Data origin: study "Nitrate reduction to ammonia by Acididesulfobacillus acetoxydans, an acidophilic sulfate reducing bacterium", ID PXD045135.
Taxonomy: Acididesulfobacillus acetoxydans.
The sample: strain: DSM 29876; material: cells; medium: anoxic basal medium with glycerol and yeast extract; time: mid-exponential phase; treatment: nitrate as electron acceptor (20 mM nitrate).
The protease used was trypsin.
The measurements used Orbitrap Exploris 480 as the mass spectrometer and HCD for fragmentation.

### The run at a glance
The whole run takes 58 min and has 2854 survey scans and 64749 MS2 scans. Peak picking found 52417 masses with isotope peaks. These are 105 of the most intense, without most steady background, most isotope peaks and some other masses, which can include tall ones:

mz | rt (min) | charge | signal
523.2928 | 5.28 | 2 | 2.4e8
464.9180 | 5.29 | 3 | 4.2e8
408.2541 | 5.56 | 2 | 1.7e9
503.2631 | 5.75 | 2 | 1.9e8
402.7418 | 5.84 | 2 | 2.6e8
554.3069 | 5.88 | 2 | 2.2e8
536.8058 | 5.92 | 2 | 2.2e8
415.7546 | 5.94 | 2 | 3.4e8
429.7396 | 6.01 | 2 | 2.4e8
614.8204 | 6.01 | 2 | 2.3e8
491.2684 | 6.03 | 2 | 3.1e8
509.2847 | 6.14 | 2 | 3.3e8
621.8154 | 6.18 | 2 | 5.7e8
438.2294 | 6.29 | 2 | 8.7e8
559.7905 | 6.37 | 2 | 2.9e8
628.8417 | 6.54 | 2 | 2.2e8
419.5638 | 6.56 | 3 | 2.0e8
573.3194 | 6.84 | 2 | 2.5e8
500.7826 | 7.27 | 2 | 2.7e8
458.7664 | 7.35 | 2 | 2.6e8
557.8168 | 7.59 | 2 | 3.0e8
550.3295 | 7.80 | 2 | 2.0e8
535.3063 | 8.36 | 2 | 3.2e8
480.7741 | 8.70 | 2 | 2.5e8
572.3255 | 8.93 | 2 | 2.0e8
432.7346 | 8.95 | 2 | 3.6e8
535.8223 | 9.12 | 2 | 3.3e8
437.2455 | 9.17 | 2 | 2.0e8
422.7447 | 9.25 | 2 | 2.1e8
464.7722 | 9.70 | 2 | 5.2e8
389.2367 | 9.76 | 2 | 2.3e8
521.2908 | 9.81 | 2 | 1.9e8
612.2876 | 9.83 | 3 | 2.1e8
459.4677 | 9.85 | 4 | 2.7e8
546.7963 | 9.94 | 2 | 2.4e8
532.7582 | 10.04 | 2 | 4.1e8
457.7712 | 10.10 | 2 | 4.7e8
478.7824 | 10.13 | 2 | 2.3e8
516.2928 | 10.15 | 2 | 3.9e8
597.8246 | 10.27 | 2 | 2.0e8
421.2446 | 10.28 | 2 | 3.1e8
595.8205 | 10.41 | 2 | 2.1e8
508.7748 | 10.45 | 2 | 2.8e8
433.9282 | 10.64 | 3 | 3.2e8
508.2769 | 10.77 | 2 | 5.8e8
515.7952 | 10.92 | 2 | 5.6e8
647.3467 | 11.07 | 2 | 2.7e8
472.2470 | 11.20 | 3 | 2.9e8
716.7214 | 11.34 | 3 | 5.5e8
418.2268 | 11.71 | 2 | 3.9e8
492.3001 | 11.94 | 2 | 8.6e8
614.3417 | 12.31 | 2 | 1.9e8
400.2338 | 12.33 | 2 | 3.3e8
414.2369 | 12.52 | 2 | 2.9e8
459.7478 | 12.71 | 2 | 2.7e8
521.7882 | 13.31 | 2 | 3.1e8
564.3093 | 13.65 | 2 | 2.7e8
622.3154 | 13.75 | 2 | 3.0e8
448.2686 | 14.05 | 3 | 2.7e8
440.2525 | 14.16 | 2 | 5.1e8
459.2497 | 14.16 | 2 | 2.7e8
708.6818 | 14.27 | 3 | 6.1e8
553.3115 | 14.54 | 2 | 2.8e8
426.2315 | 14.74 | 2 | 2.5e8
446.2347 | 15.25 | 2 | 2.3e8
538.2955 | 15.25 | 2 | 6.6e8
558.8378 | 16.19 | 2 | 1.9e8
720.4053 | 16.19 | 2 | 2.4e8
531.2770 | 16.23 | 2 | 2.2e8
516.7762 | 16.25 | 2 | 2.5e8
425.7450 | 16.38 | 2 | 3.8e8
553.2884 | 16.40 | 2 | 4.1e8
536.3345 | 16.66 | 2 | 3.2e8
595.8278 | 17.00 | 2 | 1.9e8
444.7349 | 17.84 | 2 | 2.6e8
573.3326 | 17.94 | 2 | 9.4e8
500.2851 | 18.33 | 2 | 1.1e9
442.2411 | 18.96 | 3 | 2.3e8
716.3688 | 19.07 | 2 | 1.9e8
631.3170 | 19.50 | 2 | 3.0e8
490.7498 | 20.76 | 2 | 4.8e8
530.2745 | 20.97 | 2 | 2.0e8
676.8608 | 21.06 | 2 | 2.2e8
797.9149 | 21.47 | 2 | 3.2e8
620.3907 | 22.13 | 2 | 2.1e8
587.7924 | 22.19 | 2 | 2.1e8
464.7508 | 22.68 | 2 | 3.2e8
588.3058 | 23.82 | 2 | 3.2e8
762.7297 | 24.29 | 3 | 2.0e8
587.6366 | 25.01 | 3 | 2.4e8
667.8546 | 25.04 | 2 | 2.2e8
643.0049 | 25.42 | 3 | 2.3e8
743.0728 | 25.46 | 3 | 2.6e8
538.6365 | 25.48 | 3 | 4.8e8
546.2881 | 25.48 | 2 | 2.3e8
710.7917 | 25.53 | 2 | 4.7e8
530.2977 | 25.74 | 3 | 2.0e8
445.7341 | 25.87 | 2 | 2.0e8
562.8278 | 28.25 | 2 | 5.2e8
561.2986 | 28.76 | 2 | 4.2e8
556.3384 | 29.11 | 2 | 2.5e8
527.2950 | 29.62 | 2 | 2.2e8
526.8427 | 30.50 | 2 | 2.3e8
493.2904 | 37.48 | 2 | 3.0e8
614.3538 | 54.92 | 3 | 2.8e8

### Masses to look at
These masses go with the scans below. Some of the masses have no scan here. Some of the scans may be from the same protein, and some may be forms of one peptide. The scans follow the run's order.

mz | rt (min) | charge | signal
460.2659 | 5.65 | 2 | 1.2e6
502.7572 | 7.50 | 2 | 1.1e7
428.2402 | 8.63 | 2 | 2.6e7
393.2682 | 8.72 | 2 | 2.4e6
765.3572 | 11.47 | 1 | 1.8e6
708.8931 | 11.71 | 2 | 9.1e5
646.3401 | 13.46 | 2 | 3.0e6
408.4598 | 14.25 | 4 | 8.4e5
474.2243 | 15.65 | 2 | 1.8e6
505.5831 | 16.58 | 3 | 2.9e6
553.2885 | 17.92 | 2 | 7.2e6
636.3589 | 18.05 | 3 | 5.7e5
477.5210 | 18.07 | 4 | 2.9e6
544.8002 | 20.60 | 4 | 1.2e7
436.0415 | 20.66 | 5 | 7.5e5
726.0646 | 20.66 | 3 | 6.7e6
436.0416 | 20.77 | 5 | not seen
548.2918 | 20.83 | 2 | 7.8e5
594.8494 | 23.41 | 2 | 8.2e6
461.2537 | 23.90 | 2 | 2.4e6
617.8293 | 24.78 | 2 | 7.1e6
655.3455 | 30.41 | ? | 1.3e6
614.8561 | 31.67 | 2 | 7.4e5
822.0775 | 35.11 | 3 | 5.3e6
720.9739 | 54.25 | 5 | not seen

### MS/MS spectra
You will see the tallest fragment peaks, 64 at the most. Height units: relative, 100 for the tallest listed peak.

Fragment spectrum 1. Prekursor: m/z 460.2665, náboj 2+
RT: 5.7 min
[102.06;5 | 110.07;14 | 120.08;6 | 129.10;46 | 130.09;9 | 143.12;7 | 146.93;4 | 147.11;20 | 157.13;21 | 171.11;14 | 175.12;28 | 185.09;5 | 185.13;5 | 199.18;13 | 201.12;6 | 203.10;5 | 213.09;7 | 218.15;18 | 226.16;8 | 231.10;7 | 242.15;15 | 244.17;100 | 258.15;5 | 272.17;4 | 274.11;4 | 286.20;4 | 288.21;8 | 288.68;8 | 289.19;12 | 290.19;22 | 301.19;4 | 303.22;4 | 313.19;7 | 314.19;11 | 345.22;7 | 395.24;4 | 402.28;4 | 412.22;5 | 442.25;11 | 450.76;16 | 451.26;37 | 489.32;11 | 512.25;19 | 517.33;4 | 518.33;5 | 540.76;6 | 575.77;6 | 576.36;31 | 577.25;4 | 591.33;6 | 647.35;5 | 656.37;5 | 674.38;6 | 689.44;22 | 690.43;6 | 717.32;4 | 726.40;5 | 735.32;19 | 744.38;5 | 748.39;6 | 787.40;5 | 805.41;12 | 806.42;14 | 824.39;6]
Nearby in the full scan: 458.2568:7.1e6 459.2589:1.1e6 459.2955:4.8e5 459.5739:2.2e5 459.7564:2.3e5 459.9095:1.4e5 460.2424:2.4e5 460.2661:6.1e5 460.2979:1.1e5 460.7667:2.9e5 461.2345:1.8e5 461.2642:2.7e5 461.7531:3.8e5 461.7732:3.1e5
Peak labels: 175.12 -> y1 +R, 303.22 -> y2 +K, 402.28 -> y3 +V, 489.32 -> y4 +S, 576.36 -> y5 +S, 288.68 -> y5 2+, 689.44 -> y6 +L, 345.22 -> y6 2+, 231.10 -> b2 +ET, 213.09 -> b2-H2O, 102.06 -> a1, 203.10 -> a2, 451.26 -> p-H2O 2+
Candidate peptides: {"ETLSSVKR": 0.99}
From: Cell division protein FtsX (DEACI_0328, A0A8S0WVL9)

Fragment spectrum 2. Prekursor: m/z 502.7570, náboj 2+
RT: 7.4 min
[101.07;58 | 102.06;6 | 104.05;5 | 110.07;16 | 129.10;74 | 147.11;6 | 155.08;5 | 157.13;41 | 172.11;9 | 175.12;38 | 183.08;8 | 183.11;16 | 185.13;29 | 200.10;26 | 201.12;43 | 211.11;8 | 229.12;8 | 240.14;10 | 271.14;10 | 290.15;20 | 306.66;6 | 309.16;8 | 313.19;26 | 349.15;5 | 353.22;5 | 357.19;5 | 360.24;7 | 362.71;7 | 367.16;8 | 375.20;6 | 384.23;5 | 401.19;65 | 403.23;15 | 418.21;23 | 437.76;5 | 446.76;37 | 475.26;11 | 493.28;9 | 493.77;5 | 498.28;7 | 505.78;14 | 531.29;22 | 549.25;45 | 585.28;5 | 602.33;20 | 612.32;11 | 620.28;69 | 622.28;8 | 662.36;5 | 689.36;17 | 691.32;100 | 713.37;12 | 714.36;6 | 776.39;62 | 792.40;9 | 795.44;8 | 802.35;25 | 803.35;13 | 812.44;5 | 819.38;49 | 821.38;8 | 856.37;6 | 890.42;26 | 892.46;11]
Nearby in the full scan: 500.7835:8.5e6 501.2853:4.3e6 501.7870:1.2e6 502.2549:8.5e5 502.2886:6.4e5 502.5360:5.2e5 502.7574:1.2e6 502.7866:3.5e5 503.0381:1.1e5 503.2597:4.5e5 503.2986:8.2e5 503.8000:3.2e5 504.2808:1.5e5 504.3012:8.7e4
Peak labels: 175.12 -> y1 +R, 290.15 -> y2 +D, 403.23 -> y3 +I, 531.29 -> y4 +Q, 602.33 -> y5 +A, 689.36 -> y6 +S, 776.39 -> y7 +S, 229.12 -> b2 +EV, 211.11 -> b2-H2O, 102.06 -> a1, 201.12 -> a2, 101.07 -> imm(Q)
Candidate peptides: {"EVSSAQIDR": 0.99}
From: Isoprenyl transferase (DEACI_1765, A0A8S0X6I5)
Probable co-eluting peptide: LAQAAMQDR (2+, m/z 502.25): 185.13 -> b2, 313.19 -> b3, 384.23 -> b4, 418.21 -> y3, 549.25 -> y4, 620.28 -> y5, 691.32 -> y6, 714.36 -> b7, 819.38 -> y7, 890.42 -> y8

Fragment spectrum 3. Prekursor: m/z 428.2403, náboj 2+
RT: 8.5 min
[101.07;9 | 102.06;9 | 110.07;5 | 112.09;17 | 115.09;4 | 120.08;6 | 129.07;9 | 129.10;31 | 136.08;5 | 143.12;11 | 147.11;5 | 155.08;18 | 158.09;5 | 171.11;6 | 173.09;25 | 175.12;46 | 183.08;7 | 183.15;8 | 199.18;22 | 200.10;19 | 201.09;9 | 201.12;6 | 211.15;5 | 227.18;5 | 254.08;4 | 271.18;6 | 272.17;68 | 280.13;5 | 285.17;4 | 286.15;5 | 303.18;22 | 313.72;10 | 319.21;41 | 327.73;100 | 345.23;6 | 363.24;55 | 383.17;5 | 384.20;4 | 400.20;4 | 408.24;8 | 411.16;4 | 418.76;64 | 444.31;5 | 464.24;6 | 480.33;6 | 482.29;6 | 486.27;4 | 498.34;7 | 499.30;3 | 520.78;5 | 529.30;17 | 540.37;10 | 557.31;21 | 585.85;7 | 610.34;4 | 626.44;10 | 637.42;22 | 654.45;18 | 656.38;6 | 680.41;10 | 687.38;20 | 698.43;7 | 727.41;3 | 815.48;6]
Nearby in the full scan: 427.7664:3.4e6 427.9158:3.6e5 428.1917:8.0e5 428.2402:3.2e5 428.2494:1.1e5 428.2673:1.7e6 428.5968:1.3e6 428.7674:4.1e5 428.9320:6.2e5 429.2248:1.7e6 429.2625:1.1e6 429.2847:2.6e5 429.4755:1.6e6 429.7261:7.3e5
Peak labels: 175.12 -> y1 +R, 272.17 -> y2 +P, 486.27 -> y4 +VD, 557.31 -> y5 +A, 656.38 -> y6 +V, 727.41 -> y7 +A, 129.07 -> b2 +GA, 200.10 -> b3 +A, 158.09 -> y1-NH3, 101.07 -> a2, 112.09 -> imm(R-NH3)
Candidate peptides: {"GAAVAVDPR": 0.99}
From: Penicillin binding protein transpeptidase domain (DEACI_0086, A0A8S0WKL6)

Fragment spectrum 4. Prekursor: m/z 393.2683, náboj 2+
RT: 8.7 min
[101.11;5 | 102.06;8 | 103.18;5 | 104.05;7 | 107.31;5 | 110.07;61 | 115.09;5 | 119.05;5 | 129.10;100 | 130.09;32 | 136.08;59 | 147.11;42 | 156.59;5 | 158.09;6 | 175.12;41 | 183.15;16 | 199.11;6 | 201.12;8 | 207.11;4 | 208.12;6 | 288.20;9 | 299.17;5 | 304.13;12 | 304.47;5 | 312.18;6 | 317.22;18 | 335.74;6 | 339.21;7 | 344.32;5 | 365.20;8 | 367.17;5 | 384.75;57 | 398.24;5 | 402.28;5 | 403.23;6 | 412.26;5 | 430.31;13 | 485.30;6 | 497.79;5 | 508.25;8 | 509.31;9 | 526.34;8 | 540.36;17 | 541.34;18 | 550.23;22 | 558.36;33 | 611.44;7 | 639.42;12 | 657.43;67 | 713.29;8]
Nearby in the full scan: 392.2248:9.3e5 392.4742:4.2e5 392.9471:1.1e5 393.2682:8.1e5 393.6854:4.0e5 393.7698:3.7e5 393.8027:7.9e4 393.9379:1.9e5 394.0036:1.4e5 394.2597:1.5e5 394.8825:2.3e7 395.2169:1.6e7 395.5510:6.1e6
Peak labels: 147.11 -> y1 +K, 317.22 -> y3 +GI, 430.31 -> y4 +I, 558.36 -> y5 +Q, 657.43 -> y6 +V, 526.34 -> b5, 639.42 -> b6 +I, 129.10 -> y1-H2O, 130.09 -> y1-NH3, 541.34 -> y5-NH3, 339.21 -> b3-NH3, 509.31 -> b5-NH3, 101.11 -> a1, 384.75 -> p-NH3 2+, 299.17 -> internal QIG, 412.26 -> internal QIGI
Candidate peptides: {"KVQIGIK": 0.99}
From: Cell division protein FtsZ (ftsZ, A0A8S0WHS3)

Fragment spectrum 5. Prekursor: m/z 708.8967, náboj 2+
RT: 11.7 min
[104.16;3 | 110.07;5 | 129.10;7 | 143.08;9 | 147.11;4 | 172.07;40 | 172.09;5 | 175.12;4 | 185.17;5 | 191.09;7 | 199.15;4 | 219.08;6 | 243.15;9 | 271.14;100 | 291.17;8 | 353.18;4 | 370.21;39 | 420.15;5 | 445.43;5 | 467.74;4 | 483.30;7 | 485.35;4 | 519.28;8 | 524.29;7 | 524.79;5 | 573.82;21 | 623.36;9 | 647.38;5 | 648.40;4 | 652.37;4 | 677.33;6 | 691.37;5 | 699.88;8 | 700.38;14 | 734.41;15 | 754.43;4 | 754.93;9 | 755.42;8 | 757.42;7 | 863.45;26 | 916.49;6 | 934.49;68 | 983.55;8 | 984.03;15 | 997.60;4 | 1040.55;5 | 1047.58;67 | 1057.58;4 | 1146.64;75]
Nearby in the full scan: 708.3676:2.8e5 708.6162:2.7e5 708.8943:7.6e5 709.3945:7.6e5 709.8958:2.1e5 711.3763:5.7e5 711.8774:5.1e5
Peak labels: 147.11 -> y1 +K, 291.17 -> y3 +SG, 519.28 -> y5 +VE, 647.38 -> y6 +K, 734.41 -> y7 +S, 863.45 -> y8 +E, 934.49 -> y9 +A, 1047.58 -> y10 +L, 524.29 -> y10 2+, 1146.64 -> y11 +V, 573.82 -> y11 2+, 623.36 -> y12 2+ +V, 172.07 -> b2 +NG, 271.14 -> b3 +V, 370.21 -> b4 +V, 483.30 -> b5 +L, 129.10 -> y1-H2O, 916.49 -> y9-H2O, 353.18 -> b4-NH3, 243.15 -> a3, 700.38 -> p-NH3 2+, 199.15 -> internal VV
Candidate peptides: {"NGVVLAESKVESGK": 0.99}
From: Penicillin binding protein transpeptidase domain (DEACI_0086, A0A8S0WKL6)

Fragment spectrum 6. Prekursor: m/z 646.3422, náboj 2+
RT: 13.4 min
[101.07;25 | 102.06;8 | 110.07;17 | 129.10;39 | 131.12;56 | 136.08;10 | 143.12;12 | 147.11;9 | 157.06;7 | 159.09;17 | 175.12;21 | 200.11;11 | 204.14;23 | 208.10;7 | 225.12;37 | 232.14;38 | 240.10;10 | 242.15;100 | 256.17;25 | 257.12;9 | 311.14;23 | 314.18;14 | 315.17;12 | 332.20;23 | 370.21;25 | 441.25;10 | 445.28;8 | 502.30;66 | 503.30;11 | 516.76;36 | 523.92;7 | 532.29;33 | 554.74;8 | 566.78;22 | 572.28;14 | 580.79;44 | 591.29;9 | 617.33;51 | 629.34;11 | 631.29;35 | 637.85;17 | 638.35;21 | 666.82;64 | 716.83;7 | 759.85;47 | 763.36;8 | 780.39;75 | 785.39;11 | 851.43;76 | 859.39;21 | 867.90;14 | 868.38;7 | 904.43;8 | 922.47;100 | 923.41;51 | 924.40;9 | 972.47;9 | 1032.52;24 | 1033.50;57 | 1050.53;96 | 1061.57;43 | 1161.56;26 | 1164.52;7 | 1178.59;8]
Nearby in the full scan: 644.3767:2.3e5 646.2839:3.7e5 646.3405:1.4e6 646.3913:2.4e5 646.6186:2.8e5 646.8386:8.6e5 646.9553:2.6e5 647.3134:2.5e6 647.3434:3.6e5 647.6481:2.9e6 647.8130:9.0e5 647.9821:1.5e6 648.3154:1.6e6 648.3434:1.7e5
Peak labels: 147.11 -> y1 +K, 204.14 -> y2 +G, 332.20 -> y3 +Q, 445.28 -> y4 +L, 502.30 -> y5 +G, 617.33 -> y6 +D, 780.39 -> y7 +Y, 851.43 -> y8 +A, 922.47 -> y9 +A, 1050.53 -> y10 +Q, 1178.59 -> y11 +Q, 242.15 -> b2 +IQ, 370.21 -> b3 +Q, 441.25 -> b4 +A, 129.10 -> y1-H2O, 314.18 -> y3-H2O, 315.17 -> y3-NH3, 1032.52 -> y10-H2O, 1033.50 -> y10-NH3, 516.76 -> y10-H2O 2+, 1161.56 -> y11-NH3, 580.79 -> y11-H2O 2+, 225.12 -> b2-NH3, 200.11 -> internal QA, 257.12 -> internal QQ, 101.07 -> imm(Q), 136.08 -> imm(Y)
Candidate peptides: {"IQQAAYDGLQGK": 0.99}
From: Penicillin binding protein transpeptidase domain (DEACI_0086, A0A8S0WKL6)

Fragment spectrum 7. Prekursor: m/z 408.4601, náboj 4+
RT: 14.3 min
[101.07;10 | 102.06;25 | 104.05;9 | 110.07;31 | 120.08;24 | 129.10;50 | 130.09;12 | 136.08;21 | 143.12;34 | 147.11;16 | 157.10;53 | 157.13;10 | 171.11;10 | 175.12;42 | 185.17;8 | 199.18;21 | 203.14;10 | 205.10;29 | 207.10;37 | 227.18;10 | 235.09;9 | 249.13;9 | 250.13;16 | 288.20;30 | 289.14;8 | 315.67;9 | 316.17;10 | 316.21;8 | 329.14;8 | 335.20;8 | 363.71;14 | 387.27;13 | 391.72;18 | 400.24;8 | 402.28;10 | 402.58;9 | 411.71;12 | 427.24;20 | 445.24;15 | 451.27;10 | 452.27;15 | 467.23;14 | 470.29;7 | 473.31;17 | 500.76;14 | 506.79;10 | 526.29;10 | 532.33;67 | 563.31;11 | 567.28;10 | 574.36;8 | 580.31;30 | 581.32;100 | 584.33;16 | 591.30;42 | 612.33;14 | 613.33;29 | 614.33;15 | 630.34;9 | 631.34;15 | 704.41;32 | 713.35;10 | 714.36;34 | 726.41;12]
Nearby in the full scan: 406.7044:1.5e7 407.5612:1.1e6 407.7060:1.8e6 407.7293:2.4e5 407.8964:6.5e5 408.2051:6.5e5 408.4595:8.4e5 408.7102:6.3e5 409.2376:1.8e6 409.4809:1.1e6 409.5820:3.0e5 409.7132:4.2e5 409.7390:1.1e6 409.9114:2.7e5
Peak labels: 175.12 -> y1 +R, 288.20 -> y2 +L, 532.33 -> y4 +PF, 335.20 -> y5 2+ +H, 726.41 -> y6 +G, 363.71 -> y6 2+, 445.24 -> y7 2+ +Y, 567.28 -> y9 2+ +DE, 427.24 -> b4, 500.76 -> y8-H2O 2+, 101.07 -> imm(Q), 102.06 -> imm(E), 110.07 -> imm(H), 120.08 -> imm(F), 136.08 -> imm(Y)
Candidate peptides: {"ARAQADEYGHPFLR": 0.99}
From: Endoribonuclease YbeY (ybeY, A0A8S0X279)

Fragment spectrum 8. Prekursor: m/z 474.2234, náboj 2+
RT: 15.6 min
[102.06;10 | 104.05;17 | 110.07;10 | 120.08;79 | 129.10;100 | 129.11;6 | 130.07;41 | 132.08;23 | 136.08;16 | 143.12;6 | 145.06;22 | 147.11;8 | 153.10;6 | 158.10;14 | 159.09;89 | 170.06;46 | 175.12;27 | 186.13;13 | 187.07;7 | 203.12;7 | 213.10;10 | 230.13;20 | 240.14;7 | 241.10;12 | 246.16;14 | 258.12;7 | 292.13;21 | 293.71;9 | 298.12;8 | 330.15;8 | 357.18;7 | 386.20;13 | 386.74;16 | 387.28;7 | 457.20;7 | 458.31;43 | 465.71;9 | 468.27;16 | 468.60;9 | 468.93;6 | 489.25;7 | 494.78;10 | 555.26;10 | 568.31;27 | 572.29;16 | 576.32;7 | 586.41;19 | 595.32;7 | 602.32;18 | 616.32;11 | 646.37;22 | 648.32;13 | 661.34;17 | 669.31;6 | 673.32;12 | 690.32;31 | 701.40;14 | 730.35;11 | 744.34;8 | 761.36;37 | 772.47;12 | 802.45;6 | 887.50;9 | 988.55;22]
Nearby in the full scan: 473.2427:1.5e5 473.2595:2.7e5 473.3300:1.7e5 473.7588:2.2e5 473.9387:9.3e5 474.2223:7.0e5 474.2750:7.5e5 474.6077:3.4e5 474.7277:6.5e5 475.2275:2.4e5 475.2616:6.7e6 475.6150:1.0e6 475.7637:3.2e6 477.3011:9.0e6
Peak labels: 690.32 -> y6, 761.36 -> y7 +A, 258.12 -> b2 +WA, 572.29 -> b5 +GKE, 744.34 -> y7-NH3, 555.26 -> b5-NH3, 230.13 -> a2, 465.71 -> p-NH3 2+, 102.06 -> imm(E), 159.09 -> imm(W)
Candidate peptides: {"WAGKEWNG": 0.90}
From: Beta-ketoacyl-[acyl-carrier-protein] synthase III (fabH, A0A8S0X6P8)

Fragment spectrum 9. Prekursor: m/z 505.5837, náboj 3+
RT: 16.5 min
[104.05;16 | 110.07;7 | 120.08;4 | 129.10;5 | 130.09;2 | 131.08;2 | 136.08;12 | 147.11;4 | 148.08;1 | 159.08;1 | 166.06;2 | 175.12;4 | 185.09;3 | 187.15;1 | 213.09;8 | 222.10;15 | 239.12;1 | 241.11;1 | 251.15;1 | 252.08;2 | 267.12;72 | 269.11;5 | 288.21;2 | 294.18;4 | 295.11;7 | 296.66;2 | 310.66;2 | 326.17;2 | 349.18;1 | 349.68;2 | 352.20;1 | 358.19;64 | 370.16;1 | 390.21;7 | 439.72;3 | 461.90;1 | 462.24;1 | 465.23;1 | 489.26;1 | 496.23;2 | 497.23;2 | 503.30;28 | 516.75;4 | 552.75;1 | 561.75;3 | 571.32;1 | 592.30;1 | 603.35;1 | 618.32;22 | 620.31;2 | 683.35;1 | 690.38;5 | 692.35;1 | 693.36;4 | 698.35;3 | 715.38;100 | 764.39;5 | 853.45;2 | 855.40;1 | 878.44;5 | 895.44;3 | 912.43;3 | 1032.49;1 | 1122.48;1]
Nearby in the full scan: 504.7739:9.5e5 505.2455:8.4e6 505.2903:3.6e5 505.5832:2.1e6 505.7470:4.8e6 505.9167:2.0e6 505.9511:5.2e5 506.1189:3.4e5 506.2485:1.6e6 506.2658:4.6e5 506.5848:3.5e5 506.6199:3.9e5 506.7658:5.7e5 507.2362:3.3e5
Peak labels: 147.11 -> y1 +K, 294.18 -> y2 +F, 693.36 -> y6, 764.39 -> y7 +A, 895.44 -> y8 +M, 1032.49 -> y9 +H, 516.75 -> y9 2+, 692.35 -> y12 2+ +HTI, 461.90 -> y12 3+, 269.11 -> b2 +MH, 370.16 -> b3 +T, 620.31 -> b5 +IH, 310.66 -> b5 2+, 497.23 -> b9 2+, 1122.48 -> b10 +E, 561.75 -> b10 2+, 129.10 -> y1-H2O, 130.09 -> y1-NH3, 618.32 -> y5-H2O, 683.35 -> y12-H2O 2+, 465.23 -> b4-H2O, 552.75 -> b10-H2O 2+, 241.11 -> a2, 592.30 -> a5, 352.20 -> internal HTI, 104.05 -> imm(M), 110.07 -> imm(H), 120.08 -> imm(F), 462.24 -> y12 3+ isotope
Candidate peptides: {"MHTIHMAGNEVFK": 0.99}
From: Beta-ketoacyl-[acyl-carrier-protein] synthase III (fabH, A0A8S0X6P8)
Probable co-eluting peptide: MYPDLSQR (2+, m/z 505.25): 175.12 -> y1, 295.11 -> b2, 390.21 -> y3, 503.30 -> y4, 715.38 -> y6, 878.44 -> y7

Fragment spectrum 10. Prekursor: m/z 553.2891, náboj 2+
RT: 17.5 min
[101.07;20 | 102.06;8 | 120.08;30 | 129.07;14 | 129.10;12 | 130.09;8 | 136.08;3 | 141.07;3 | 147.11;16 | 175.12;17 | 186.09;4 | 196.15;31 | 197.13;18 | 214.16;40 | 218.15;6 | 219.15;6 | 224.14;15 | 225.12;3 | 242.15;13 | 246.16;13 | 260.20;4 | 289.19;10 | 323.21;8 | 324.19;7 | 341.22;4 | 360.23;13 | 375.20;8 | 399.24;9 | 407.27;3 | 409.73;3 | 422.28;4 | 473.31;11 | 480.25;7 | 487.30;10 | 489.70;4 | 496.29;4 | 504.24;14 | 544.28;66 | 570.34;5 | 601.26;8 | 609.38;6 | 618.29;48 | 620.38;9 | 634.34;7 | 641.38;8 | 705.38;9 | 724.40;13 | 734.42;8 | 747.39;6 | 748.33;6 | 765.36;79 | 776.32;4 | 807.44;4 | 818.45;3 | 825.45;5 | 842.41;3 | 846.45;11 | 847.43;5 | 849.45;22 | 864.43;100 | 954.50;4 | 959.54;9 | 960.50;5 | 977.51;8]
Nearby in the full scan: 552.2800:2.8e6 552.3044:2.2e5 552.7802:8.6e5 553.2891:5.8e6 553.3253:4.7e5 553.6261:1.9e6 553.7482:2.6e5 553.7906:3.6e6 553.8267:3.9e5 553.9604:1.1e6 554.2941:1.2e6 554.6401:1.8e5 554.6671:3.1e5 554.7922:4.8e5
Peak labels: 147.11 -> y1 +K, 218.15 -> y2 +A, 289.19 -> y3 +A, 360.23 -> y4 +A, 473.31 -> y5 +L, 620.38 -> y6 +F, 734.42 -> y7 +N, 849.45 -> y8 +D, 977.51 -> y9 +Q, 129.07 -> b2 +AG, 129.10 -> y1-H2O, 130.09 -> y1-NH3, 480.25 -> y9-H2O 2+, 101.07 -> a2, 544.28 -> p-H2O 2+, 375.20 -> internal NFL, 120.08 -> imm(F)
Candidate peptides: {"AGQDNFLAAAK": 0.99}
From: Penicillin binding protein transpeptidase domain (DEACI_0086, A0A8S0WKL6)
Probable co-eluting peptide: RIEPLDTEAM(+15.99)AQIR (3+, m/z 553.63): 175.12 -> y1, 399.24 -> b3, 487.30 -> y4, 496.29 -> b4, 609.38 -> b5, 634.34 -> y5, 705.38 -> y6, 724.40 -> b6, 825.45 -> b7, 954.50 -> b8

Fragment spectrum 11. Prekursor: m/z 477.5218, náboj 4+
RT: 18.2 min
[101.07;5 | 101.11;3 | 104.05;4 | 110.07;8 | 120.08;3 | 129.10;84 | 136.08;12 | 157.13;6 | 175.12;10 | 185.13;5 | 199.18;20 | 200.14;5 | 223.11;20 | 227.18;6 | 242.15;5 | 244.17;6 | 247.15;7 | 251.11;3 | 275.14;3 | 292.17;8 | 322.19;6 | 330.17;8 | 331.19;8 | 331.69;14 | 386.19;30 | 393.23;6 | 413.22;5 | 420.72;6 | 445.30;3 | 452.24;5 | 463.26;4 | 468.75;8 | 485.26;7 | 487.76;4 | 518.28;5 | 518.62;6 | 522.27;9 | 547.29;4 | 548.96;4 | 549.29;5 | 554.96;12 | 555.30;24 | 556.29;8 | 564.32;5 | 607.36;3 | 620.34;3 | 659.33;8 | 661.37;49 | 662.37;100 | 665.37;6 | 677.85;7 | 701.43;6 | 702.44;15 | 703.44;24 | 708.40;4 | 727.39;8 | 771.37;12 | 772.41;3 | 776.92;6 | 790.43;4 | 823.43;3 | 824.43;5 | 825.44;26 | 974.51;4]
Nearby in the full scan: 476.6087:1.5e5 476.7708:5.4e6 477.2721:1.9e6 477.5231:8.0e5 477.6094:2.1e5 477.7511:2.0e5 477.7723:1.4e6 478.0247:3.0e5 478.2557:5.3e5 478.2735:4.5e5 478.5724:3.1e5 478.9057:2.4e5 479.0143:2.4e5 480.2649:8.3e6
Peak labels: 175.12 -> y1 +R, 322.19 -> y2 +F, 393.23 -> y3 +A, 522.27 -> y4 +E, 659.33 -> y5 +H, 330.17 -> y5 2+, 772.41 -> y6 +I, 974.51 -> y8 +TT, 487.76 -> y8 2+, 556.29 -> y9 2+ +H, 620.34 -> y10 2+ +K, 677.85 -> y11 2+ +D, 452.24 -> y11 3+, 727.39 -> y12 2+ +V, 485.26 -> y12 3+, 776.92 -> y13 2+ +V, 518.28 -> y13 3+, 227.18 -> b2 +LL, 547.29 -> y9-H2O 2+, 199.18 -> a2, 101.07 -> imm(Q), 101.11 -> imm(K), 110.07 -> imm(H), 120.08 -> imm(F), 518.62 -> y13 3+ isotope
Candidate peptides: {"LLQVVDKHTTIHEAFR": 0.99}
From: Cell division protein FtsZ (ftsZ, A0A8S0WHS3)

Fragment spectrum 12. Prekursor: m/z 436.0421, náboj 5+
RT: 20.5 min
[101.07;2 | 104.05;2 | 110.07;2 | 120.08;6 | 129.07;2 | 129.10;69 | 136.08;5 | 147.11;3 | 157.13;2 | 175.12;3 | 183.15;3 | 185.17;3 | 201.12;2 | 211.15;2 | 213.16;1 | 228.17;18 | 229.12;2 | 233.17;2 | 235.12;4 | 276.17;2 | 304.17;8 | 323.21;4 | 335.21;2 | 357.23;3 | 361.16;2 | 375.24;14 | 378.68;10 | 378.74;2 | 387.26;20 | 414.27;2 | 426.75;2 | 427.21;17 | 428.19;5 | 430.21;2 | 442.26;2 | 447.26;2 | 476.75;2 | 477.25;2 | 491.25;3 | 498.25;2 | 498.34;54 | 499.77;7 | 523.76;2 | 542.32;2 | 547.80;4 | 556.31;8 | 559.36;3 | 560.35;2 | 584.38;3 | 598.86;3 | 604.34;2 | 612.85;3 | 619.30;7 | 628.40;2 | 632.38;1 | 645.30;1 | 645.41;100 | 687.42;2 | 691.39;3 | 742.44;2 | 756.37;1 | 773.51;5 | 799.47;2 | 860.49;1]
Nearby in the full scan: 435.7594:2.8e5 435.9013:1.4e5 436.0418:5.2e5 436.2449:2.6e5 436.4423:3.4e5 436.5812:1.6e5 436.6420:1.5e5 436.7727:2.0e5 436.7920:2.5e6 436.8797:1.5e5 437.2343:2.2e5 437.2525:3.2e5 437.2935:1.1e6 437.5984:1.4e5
Peak labels: 175.12 -> y1 +R, 491.25 -> y4 +ANM, 619.30 -> y5 +Q, 756.37 -> y6 +H, 378.68 -> y6 2+, 427.21 -> y7 2+ +P, 476.75 -> y8 2+ +V, 129.07 -> b2 +AG, 442.26 -> b8 2+, 499.77 -> b9 2+ +D, 556.31 -> b10 2+ +L, 612.85 -> b11 2+ +L, 547.80 -> b10-NH3 2+, 604.34 -> b11-NH3 2+, 101.07 -> a2, 104.05 -> imm(M), 110.07 -> imm(H)
Candidate peptides: {"AGLRKEEVDLLVPHQANMR": 0.99}
From: Beta-ketoacyl-[acyl-carrier-protein] synthase III (fabH, A0A8S0X6P8)
Probable co-eluting peptide: VKFPLIR (2+, m/z 436.79): 228.17 -> b2, 375.24 -> b3, 498.34 -> y4, 645.41 -> y5, 773.51 -> y6

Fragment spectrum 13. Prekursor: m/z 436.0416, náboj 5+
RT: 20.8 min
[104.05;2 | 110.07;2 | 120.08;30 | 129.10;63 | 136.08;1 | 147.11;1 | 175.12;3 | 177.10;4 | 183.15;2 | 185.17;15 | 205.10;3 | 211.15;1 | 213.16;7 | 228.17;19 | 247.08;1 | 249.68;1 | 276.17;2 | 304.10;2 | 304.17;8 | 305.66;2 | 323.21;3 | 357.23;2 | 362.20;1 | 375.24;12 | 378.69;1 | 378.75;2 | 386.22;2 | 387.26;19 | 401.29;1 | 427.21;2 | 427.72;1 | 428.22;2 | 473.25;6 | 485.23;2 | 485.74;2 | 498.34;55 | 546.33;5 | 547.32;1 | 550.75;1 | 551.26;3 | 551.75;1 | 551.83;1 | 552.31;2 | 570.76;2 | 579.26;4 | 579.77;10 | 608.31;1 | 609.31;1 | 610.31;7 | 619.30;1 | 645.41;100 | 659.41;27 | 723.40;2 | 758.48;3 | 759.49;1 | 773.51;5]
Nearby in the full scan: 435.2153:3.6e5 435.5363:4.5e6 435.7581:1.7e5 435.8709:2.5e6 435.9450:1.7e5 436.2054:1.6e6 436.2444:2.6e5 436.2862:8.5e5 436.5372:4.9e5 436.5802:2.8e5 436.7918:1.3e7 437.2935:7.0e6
The same precursor as scan 12 and at about the same time. Shared peaks include that scan's y1, y5, y6 2+ and y7 2+.
Peak labels: 175.12 -> y1 +R, 619.30 -> y5, 378.69 -> y6 2+ +H, 427.21 -> y7 2+ +P, 104.05 -> imm(M), 110.07 -> imm(H)
Candidate peptides: {"AGLRKEEVDLLVPHQANMR": 0.60, "none of these": 0.40}
From: Beta-ketoacyl-[acyl-carrier-protein] synthase III (fabH, A0A8S0X6P8), if the peptide is right
Probable co-eluting peptide: VKFPLIR (2+, m/z 436.79): 228.17 -> b2, 375.24 -> b3, 401.29 -> y3, 498.34 -> y4, 645.41 -> y5

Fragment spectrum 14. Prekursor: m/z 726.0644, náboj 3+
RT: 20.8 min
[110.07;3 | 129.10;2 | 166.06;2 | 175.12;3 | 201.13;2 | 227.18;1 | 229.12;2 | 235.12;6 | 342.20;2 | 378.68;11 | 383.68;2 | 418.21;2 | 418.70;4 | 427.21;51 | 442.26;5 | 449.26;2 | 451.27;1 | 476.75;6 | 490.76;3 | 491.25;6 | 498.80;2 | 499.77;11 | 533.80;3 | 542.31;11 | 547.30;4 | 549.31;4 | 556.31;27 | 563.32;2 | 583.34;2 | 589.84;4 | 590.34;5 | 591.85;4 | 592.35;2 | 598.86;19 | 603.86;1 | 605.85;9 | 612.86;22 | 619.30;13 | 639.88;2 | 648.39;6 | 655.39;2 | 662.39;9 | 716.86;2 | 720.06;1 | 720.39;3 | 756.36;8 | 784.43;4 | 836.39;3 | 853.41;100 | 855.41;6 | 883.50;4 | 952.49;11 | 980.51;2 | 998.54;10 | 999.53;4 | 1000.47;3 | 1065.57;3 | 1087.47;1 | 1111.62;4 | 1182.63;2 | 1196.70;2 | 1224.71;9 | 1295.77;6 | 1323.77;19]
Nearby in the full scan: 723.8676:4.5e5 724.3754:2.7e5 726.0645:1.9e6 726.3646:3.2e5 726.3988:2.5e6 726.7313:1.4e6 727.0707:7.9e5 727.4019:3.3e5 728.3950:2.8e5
The same neutral mass as scan 12, in a different charge state and at about the same time. Shared peaks include that scan's b11 2+, y1, y4, y5, y6, y6 2+, y7 2+ and y8 2+.
Peak labels: 175.12 -> y1 +R, 491.25 -> y4 +ANM, 619.30 -> y5 +Q, 756.36 -> y6 +H, 378.68 -> y6 2+, 853.41 -> y7 +P, 427.21 -> y7 2+, 952.49 -> y8 +V, 476.75 -> y8 2+, 1065.57 -> y9 +L, 655.39 -> b6, 784.43 -> b7 +E, 883.50 -> b8 +V, 442.26 -> b8 2+, 998.54 -> b9 +D, 499.77 -> b9 2+, 1111.62 -> b10 +L, 556.31 -> b10 2+, 1224.71 -> b11 +L, 612.86 -> b11 2+, 1323.77 -> b12 +V, 662.39 -> b12 2+, 836.39 -> y7-NH3, 980.51 -> b9-H2O, 490.76 -> b9-H2O 2+, 547.30 -> b10-H2O 2+, 1196.70 -> a11, 1295.77 -> a12, 720.06 -> p-H2O 3+, 720.39 -> p-NH3 3+, 201.13 -> internal EV-CO, 227.18 -> internal LL, 229.12 -> internal EV, 235.12 -> internal PH, 342.20 -> internal DLL, 110.07 -> imm(H)
Candidate peptides: {"AGLRKEEVDLLVPHQANMR": 0.99}
From: Beta-ketoacyl-[acyl-carrier-protein] synthase III (fabH, A0A8S0X6P8)

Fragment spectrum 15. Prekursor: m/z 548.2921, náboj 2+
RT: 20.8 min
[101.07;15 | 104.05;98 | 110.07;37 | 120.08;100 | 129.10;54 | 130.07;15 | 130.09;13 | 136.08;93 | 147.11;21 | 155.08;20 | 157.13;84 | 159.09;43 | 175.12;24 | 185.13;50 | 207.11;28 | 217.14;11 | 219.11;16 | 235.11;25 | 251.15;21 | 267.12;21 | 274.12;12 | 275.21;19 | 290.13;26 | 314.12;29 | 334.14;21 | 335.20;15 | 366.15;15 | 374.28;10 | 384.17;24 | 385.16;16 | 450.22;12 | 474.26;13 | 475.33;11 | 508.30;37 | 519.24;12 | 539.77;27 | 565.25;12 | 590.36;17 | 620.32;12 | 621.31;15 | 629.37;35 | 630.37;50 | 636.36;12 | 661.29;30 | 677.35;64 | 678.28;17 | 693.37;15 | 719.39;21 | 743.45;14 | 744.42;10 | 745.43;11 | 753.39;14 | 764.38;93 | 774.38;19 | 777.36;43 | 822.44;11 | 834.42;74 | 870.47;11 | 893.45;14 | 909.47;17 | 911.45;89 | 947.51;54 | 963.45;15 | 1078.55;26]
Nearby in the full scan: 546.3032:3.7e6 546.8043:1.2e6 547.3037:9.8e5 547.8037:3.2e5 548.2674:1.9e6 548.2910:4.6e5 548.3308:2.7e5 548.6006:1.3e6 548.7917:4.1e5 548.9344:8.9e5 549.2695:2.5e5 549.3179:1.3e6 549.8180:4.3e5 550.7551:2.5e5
Peak labels: 147.11 -> y1 +K, 335.20 -> y3 +TS, 450.22 -> y4 +D, 620.32 -> y6 +GI, 677.35 -> y7 +G, 764.38 -> y8 +S, 911.45 -> y9 +F, 185.13 -> b2 +AL, 129.10 -> y1-H2O, 130.09 -> y1-NH3, 893.45 -> y9-H2O, 157.13 -> a2, 539.77 -> p-NH3 2+, 120.08 -> imm(F)
Candidate peptides: {"ALFSGGIDTSK": 0.99}
From: Penicillin binding protein transpeptidase domain (DEACI_0086, A0A8S0WKL6)
Probable co-eluting peptide: QAMAYMLDEDTVKK (3+, m/z 548.27): 275.21 -> y2, 374.28 -> y3, 475.33 -> y4, 565.25 -> b5, 590.36 -> y5, 719.39 -> y6, 834.42 -> y7, 947.51 -> y8, 1078.55 -> y9

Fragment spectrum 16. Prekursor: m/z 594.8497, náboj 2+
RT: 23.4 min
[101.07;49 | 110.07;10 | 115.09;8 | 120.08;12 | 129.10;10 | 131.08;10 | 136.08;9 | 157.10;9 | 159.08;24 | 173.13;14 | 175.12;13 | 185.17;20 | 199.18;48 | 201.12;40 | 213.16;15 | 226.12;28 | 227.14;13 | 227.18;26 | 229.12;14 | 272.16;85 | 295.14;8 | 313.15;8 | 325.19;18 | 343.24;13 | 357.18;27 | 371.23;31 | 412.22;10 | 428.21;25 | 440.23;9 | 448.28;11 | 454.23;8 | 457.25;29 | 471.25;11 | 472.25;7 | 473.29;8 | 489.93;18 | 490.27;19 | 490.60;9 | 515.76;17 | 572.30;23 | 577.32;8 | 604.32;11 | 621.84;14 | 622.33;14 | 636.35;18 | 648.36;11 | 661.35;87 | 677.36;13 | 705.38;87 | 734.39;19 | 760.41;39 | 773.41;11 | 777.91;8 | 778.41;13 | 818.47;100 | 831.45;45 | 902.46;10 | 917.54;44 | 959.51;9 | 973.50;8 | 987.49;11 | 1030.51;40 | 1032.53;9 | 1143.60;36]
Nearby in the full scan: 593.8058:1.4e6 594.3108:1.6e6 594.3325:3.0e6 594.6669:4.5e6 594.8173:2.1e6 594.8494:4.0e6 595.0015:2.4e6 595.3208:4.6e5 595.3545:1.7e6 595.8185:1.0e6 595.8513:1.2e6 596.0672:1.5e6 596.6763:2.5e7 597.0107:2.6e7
Peak labels: 448.28 -> y4, 577.32 -> y5 +E, 648.36 -> y6 +A, 705.38 -> y7 +G, 818.47 -> y8 +I, 917.54 -> y9 +V, 159.08 -> b2 +SA, 272.16 -> b3 +L, 371.23 -> b4 +V, 129.10 -> y1-H2O, 131.08 -> a2, 343.24 -> a4
Candidate peptides: {"SALVIGAETLSK": 0.99}
From: Beta-ketoacyl-[acyl-carrier-protein] synthase III (fabH, A0A8S0X6P8)
Probable co-eluting peptide: DLQAVGFPNAR (2+, m/z 594.31): 175.12 -> y1, 229.12 -> b2, 357.18 -> b3, 428.21 -> b4, 457.25 -> y4, 604.32 -> y5, 661.35 -> y6, 760.41 -> y7, 831.45 -> y8, 959.51 -> y9

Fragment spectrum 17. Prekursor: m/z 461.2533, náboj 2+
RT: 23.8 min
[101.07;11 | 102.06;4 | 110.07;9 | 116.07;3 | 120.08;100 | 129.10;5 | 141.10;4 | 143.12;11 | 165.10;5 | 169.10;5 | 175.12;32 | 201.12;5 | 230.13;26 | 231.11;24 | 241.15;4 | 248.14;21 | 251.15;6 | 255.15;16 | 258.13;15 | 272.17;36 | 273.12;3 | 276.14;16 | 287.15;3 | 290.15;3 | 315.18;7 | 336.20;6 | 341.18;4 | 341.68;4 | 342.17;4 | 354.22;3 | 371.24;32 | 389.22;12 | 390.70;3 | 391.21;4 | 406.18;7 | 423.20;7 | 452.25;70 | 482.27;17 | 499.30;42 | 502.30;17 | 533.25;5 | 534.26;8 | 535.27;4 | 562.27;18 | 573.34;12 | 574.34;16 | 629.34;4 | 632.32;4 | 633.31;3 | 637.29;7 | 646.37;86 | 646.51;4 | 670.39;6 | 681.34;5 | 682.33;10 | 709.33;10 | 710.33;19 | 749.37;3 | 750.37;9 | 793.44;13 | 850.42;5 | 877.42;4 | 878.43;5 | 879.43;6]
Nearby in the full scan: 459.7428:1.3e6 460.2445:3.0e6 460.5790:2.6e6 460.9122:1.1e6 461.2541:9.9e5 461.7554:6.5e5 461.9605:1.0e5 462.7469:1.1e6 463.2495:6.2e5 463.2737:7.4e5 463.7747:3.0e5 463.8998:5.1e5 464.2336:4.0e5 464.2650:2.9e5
Peak labels: 175.12 -> y1 +R, 272.17 -> y2 +P, 371.24 -> y3 +V, 499.30 -> y4 +Q, 646.37 -> y5 +F, 793.44 -> y6 +F, 276.14 -> b2 +QF, 423.20 -> b3 +F, 255.15 -> y2-NH3, 482.27 -> y4-NH3, 629.34 -> y5-NH3, 315.18 -> y5-NH3 2+, 258.13 -> b2-H2O, 406.18 -> b3-NH3, 533.25 -> b4-H2O, 632.32 -> b5-H2O, 633.31 -> b5-NH3, 101.07 -> a1, 248.14 -> a2, 452.25 -> p-H2O 2+, 120.08 -> imm(F)
Candidate peptides: {"QFFQVPR": 0.99}
From: Penicillin binding protein transpeptidase domain (DEACI_0086, A0A8S0WKL6)
Probable co-eluting peptide: FREEFPAIVDR (3+, m/z 460.24): 290.15 -> y2, 389.22 -> y3, 502.30 -> y4, 562.27 -> b4, 573.34 -> y5, 670.39 -> y6, 709.33 -> b5, 877.42 -> b7

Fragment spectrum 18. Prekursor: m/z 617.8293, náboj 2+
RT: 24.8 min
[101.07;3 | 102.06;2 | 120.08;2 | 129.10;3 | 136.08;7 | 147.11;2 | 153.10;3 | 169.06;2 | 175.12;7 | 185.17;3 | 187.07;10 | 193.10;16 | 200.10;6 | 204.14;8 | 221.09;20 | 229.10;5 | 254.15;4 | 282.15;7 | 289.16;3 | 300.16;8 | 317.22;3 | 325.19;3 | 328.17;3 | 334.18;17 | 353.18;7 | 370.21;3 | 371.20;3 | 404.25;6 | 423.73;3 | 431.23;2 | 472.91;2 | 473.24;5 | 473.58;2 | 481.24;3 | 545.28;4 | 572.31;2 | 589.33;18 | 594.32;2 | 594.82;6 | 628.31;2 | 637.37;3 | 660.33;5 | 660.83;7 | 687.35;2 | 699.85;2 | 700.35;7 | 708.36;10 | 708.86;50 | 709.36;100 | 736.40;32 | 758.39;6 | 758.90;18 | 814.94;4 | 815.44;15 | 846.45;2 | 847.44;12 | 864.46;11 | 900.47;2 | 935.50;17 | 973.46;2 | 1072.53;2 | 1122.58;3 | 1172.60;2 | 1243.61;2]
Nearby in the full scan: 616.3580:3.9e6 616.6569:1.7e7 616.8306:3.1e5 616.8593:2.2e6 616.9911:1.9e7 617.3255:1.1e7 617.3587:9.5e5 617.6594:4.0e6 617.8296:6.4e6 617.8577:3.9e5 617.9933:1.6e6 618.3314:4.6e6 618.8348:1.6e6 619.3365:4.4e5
Peak labels: 147.11 -> y1 +K, 204.14 -> y2 +G, 317.22 -> y3 +L, 404.25 -> y4 +S, 589.33 -> y6 +GQ, 736.40 -> y7 +F, 864.46 -> y8 +Q, 935.50 -> y9 +A, 187.07 -> b2 +EG, 300.16 -> b3 +L, 371.20 -> b4 +A, 129.10 -> y1-H2O, 572.31 -> y6-NH3, 846.45 -> y8-H2O, 847.44 -> y8-NH3, 423.73 -> y8-H2O 2+, 169.06 -> b2-H2O, 282.15 -> b3-H2O, 353.18 -> b4-H2O, 481.24 -> b5-H2O, 628.31 -> b6-H2O, 102.06 -> a1, 370.21 -> internal GLAQ, 101.07 -> imm(Q), 120.08 -> imm(F)
Candidate peptides: {"EGLAQFGQSLGK": 0.99}
From: Cell division protein FtsX (DEACI_0328, A0A8S0WVL9)

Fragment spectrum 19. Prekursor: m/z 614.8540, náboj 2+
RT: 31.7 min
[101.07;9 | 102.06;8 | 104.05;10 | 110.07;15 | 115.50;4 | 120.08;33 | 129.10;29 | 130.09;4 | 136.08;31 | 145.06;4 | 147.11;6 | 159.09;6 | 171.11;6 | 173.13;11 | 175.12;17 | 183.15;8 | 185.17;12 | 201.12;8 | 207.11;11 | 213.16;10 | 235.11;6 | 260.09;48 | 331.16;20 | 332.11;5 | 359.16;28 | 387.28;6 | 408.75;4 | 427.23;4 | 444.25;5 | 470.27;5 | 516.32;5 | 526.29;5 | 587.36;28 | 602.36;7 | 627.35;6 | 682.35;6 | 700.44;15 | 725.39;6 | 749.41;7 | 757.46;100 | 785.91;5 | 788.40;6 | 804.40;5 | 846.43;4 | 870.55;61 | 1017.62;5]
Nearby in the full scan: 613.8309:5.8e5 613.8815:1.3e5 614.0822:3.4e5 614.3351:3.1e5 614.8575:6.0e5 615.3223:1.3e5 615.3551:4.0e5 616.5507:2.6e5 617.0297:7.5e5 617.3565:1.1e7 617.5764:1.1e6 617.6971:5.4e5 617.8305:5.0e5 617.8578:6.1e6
Peak labels: 175.12 -> y1 +R, 387.28 -> y3 +VL, 516.32 -> y4 +E, 587.36 -> y5 +A, 700.44 -> y6 +I, 757.46 -> y7 +G, 870.55 -> y8 +I, 145.06 -> b2 +SG, 260.09 -> b3 +D, 359.16 -> b4 +V, 331.16 -> a4, 171.11 -> internal IG, 185.17 -> internal VI-CO, 213.16 -> internal VI, 102.06 -> imm(E)
Candidate peptides: {"SGDVIGIAEVLR": 0.99}
From: RmlC-like jelly roll fold (DEACI_3798, A0A8S0Y0P6)

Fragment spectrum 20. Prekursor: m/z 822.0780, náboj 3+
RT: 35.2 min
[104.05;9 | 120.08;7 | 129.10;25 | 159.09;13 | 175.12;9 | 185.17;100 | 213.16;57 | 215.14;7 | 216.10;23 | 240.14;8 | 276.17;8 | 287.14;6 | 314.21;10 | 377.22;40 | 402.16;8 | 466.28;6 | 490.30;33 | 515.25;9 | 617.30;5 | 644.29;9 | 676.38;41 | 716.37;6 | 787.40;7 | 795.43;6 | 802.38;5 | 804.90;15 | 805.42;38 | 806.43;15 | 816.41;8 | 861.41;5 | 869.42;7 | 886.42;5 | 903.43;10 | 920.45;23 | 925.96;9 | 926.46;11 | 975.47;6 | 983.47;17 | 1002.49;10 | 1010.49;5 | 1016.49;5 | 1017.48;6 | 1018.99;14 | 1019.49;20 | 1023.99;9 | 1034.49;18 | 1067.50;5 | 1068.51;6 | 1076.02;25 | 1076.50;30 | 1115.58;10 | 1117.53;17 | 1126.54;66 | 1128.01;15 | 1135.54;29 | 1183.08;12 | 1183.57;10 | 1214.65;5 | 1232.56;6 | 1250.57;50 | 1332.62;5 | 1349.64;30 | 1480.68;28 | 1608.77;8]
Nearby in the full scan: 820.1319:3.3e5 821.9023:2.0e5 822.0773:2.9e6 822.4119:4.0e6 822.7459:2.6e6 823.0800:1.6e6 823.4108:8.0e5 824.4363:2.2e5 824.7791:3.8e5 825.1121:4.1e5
Peak labels: 175.12 -> y1 +R, 276.17 -> y2 +T, 377.22 -> y3 +T, 490.30 -> y4 +I, 676.38 -> y5 +W, 805.42 -> y6 +E, 920.45 -> y7 +D, 1034.49 -> y8 +N, 1135.54 -> y9 +T, 1250.57 -> y10 +D, 1349.64 -> y11 +V, 1480.68 -> y12 +M, 1608.77 -> y13 +K, 804.90 -> y13 2+, 869.42 -> y14 2+ +E, 925.96 -> y15 2+ +L, 983.47 -> y16 2+ +D, 1018.99 -> y17 2+ +A, 1076.02 -> y18 2+ +N, 1126.54 -> y19 2+ +T, 1183.08 -> y20 2+ +L, 213.16 -> b2 +VL, 314.21 -> b3 +T, 1115.58 -> b10, 1214.65 -> b11 +V, 787.40 -> y6-H2O, 903.43 -> y7-NH3, 1016.49 -> y8-H2O, 1017.48 -> y8-NH3, 1117.53 -> y9-H2O, 1232.56 -> y10-H2O, 1332.62 -> y11-NH3, 1010.49 -> y17-NH3 2+, 1067.50 -> y18-NH3 2+, 886.42 -> b16-NH3 2+, 185.17 -> a2, 816.41 -> p-NH3 3+, 215.14 -> internal LT, 216.10 -> internal TN, 287.14 -> internal TNA, 402.16 -> internal TNAD, 104.05 -> imm(M), 159.09 -> imm(W), 926.46 -> y15 2+ isotope, 1019.49 -> y17 2+ isotope
Candidate peptides: {"VLTNADLEKMVDTNDEWITTR": 0.99}
From: Beta-ketoacyl-[acyl-carrier-protein] synthase III (fabH, A0A8S0X6P8)

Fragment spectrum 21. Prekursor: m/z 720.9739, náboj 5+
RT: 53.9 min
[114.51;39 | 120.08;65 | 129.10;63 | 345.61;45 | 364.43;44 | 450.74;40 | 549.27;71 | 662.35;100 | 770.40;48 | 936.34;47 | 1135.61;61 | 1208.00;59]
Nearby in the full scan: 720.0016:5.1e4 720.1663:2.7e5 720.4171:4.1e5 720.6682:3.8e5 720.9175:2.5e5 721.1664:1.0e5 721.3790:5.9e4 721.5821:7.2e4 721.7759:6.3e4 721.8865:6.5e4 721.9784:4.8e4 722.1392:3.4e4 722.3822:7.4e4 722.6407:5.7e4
Peak labels: no ion series assigned
Candidate peptides: unassigned

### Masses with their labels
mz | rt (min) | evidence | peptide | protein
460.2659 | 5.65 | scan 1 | ETLSSVKR | Cell division protein FtsX (A0A8S0WVL9)
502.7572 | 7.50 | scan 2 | EVSSAQIDR | Isoprenyl transferase (A0A8S0X6I5)
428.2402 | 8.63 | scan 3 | GAAVAVDPR | Penicillin binding protein transpeptidase domain (A0A8S0WKL6)
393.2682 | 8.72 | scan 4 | KVQIGIK | ftsZ
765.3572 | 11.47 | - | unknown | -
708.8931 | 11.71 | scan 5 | NGVVLAESKVESGK | Penicillin binding protein transpeptidase domain (A0A8S0WKL6)
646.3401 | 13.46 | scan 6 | IQQAAYDGLQGK | Penicillin binding protein transpeptidase domain (A0A8S0WKL6)
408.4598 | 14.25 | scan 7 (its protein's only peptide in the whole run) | ARAQADEYGHPFLR | ybeY (rests on one peptide)
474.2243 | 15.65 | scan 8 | WAGKEWNG | fabH
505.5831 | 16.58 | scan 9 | MHTIHMAGNEVFK | fabH
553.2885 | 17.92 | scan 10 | AGQDNFLAAAK | Penicillin binding protein transpeptidase domain (A0A8S0WKL6)
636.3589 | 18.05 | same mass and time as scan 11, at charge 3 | LLQVVDKHTTIHEAFR | ftsZ
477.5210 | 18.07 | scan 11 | LLQVVDKHTTIHEAFR | ftsZ
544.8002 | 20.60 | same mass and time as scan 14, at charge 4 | AGLRKEEVDLLVPHQANMR | fabH
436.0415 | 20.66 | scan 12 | AGLRKEEVDLLVPHQANMR | fabH
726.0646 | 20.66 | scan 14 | AGLRKEEVDLLVPHQANMR | fabH
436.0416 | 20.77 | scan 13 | AGLRKEEVDLLVPHQANMR (uncertain) | fabH, if the peptide is right
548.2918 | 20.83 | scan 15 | ALFSGGIDTSK | Penicillin binding protein transpeptidase domain (A0A8S0WKL6)
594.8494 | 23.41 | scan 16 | SALVIGAETLSK | fabH
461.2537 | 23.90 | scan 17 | QFFQVPR | Penicillin binding protein transpeptidase domain (A0A8S0WKL6)
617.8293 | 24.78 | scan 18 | EGLAQFGQSLGK | Cell division protein FtsX (A0A8S0WVL9)
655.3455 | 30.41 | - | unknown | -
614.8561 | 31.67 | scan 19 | SGDVIGIAEVLR | RmlC-like jelly roll fold (A0A8S0Y0P6)
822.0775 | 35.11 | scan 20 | VLTNADLEKMVDTNDEWITTR | fabH
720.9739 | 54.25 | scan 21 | unknown | -

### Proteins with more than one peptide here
- Scans 1 and 18: 2 peptides of Cell division protein FtsX (DEACI_0328, A0A8S0WVL9). These scans cover residues 12-19 and 97-108 of its 296 residues.
- Scans 3, 5, 6, 10, 15 and 17: 6 peptides of Penicillin binding protein transpeptidase domain (DEACI_0086, A0A8S0WKL6). These scans cover residues 50-63, 112-118, 131-142, 144-152, 206-216 and 263-273 of its 459 residues.
- Scans 4 and 11: 2 peptides of Cell division protein FtsZ (ftsZ, A0A8S0WHS3). These scans cover residues 58-64 and 169-184 of its 349 residues.
- Scans 8, 9, 12, 14, 16 and 20: 5 peptides of Beta-ketoacyl-[acyl-carrier-protein] synthase III (fabH, A0A8S0X6P8). These scans cover residues 17-37, 134-145, 211-223, 240-258 and 326-333 of its 333 residues. Scan 13 may belong here too.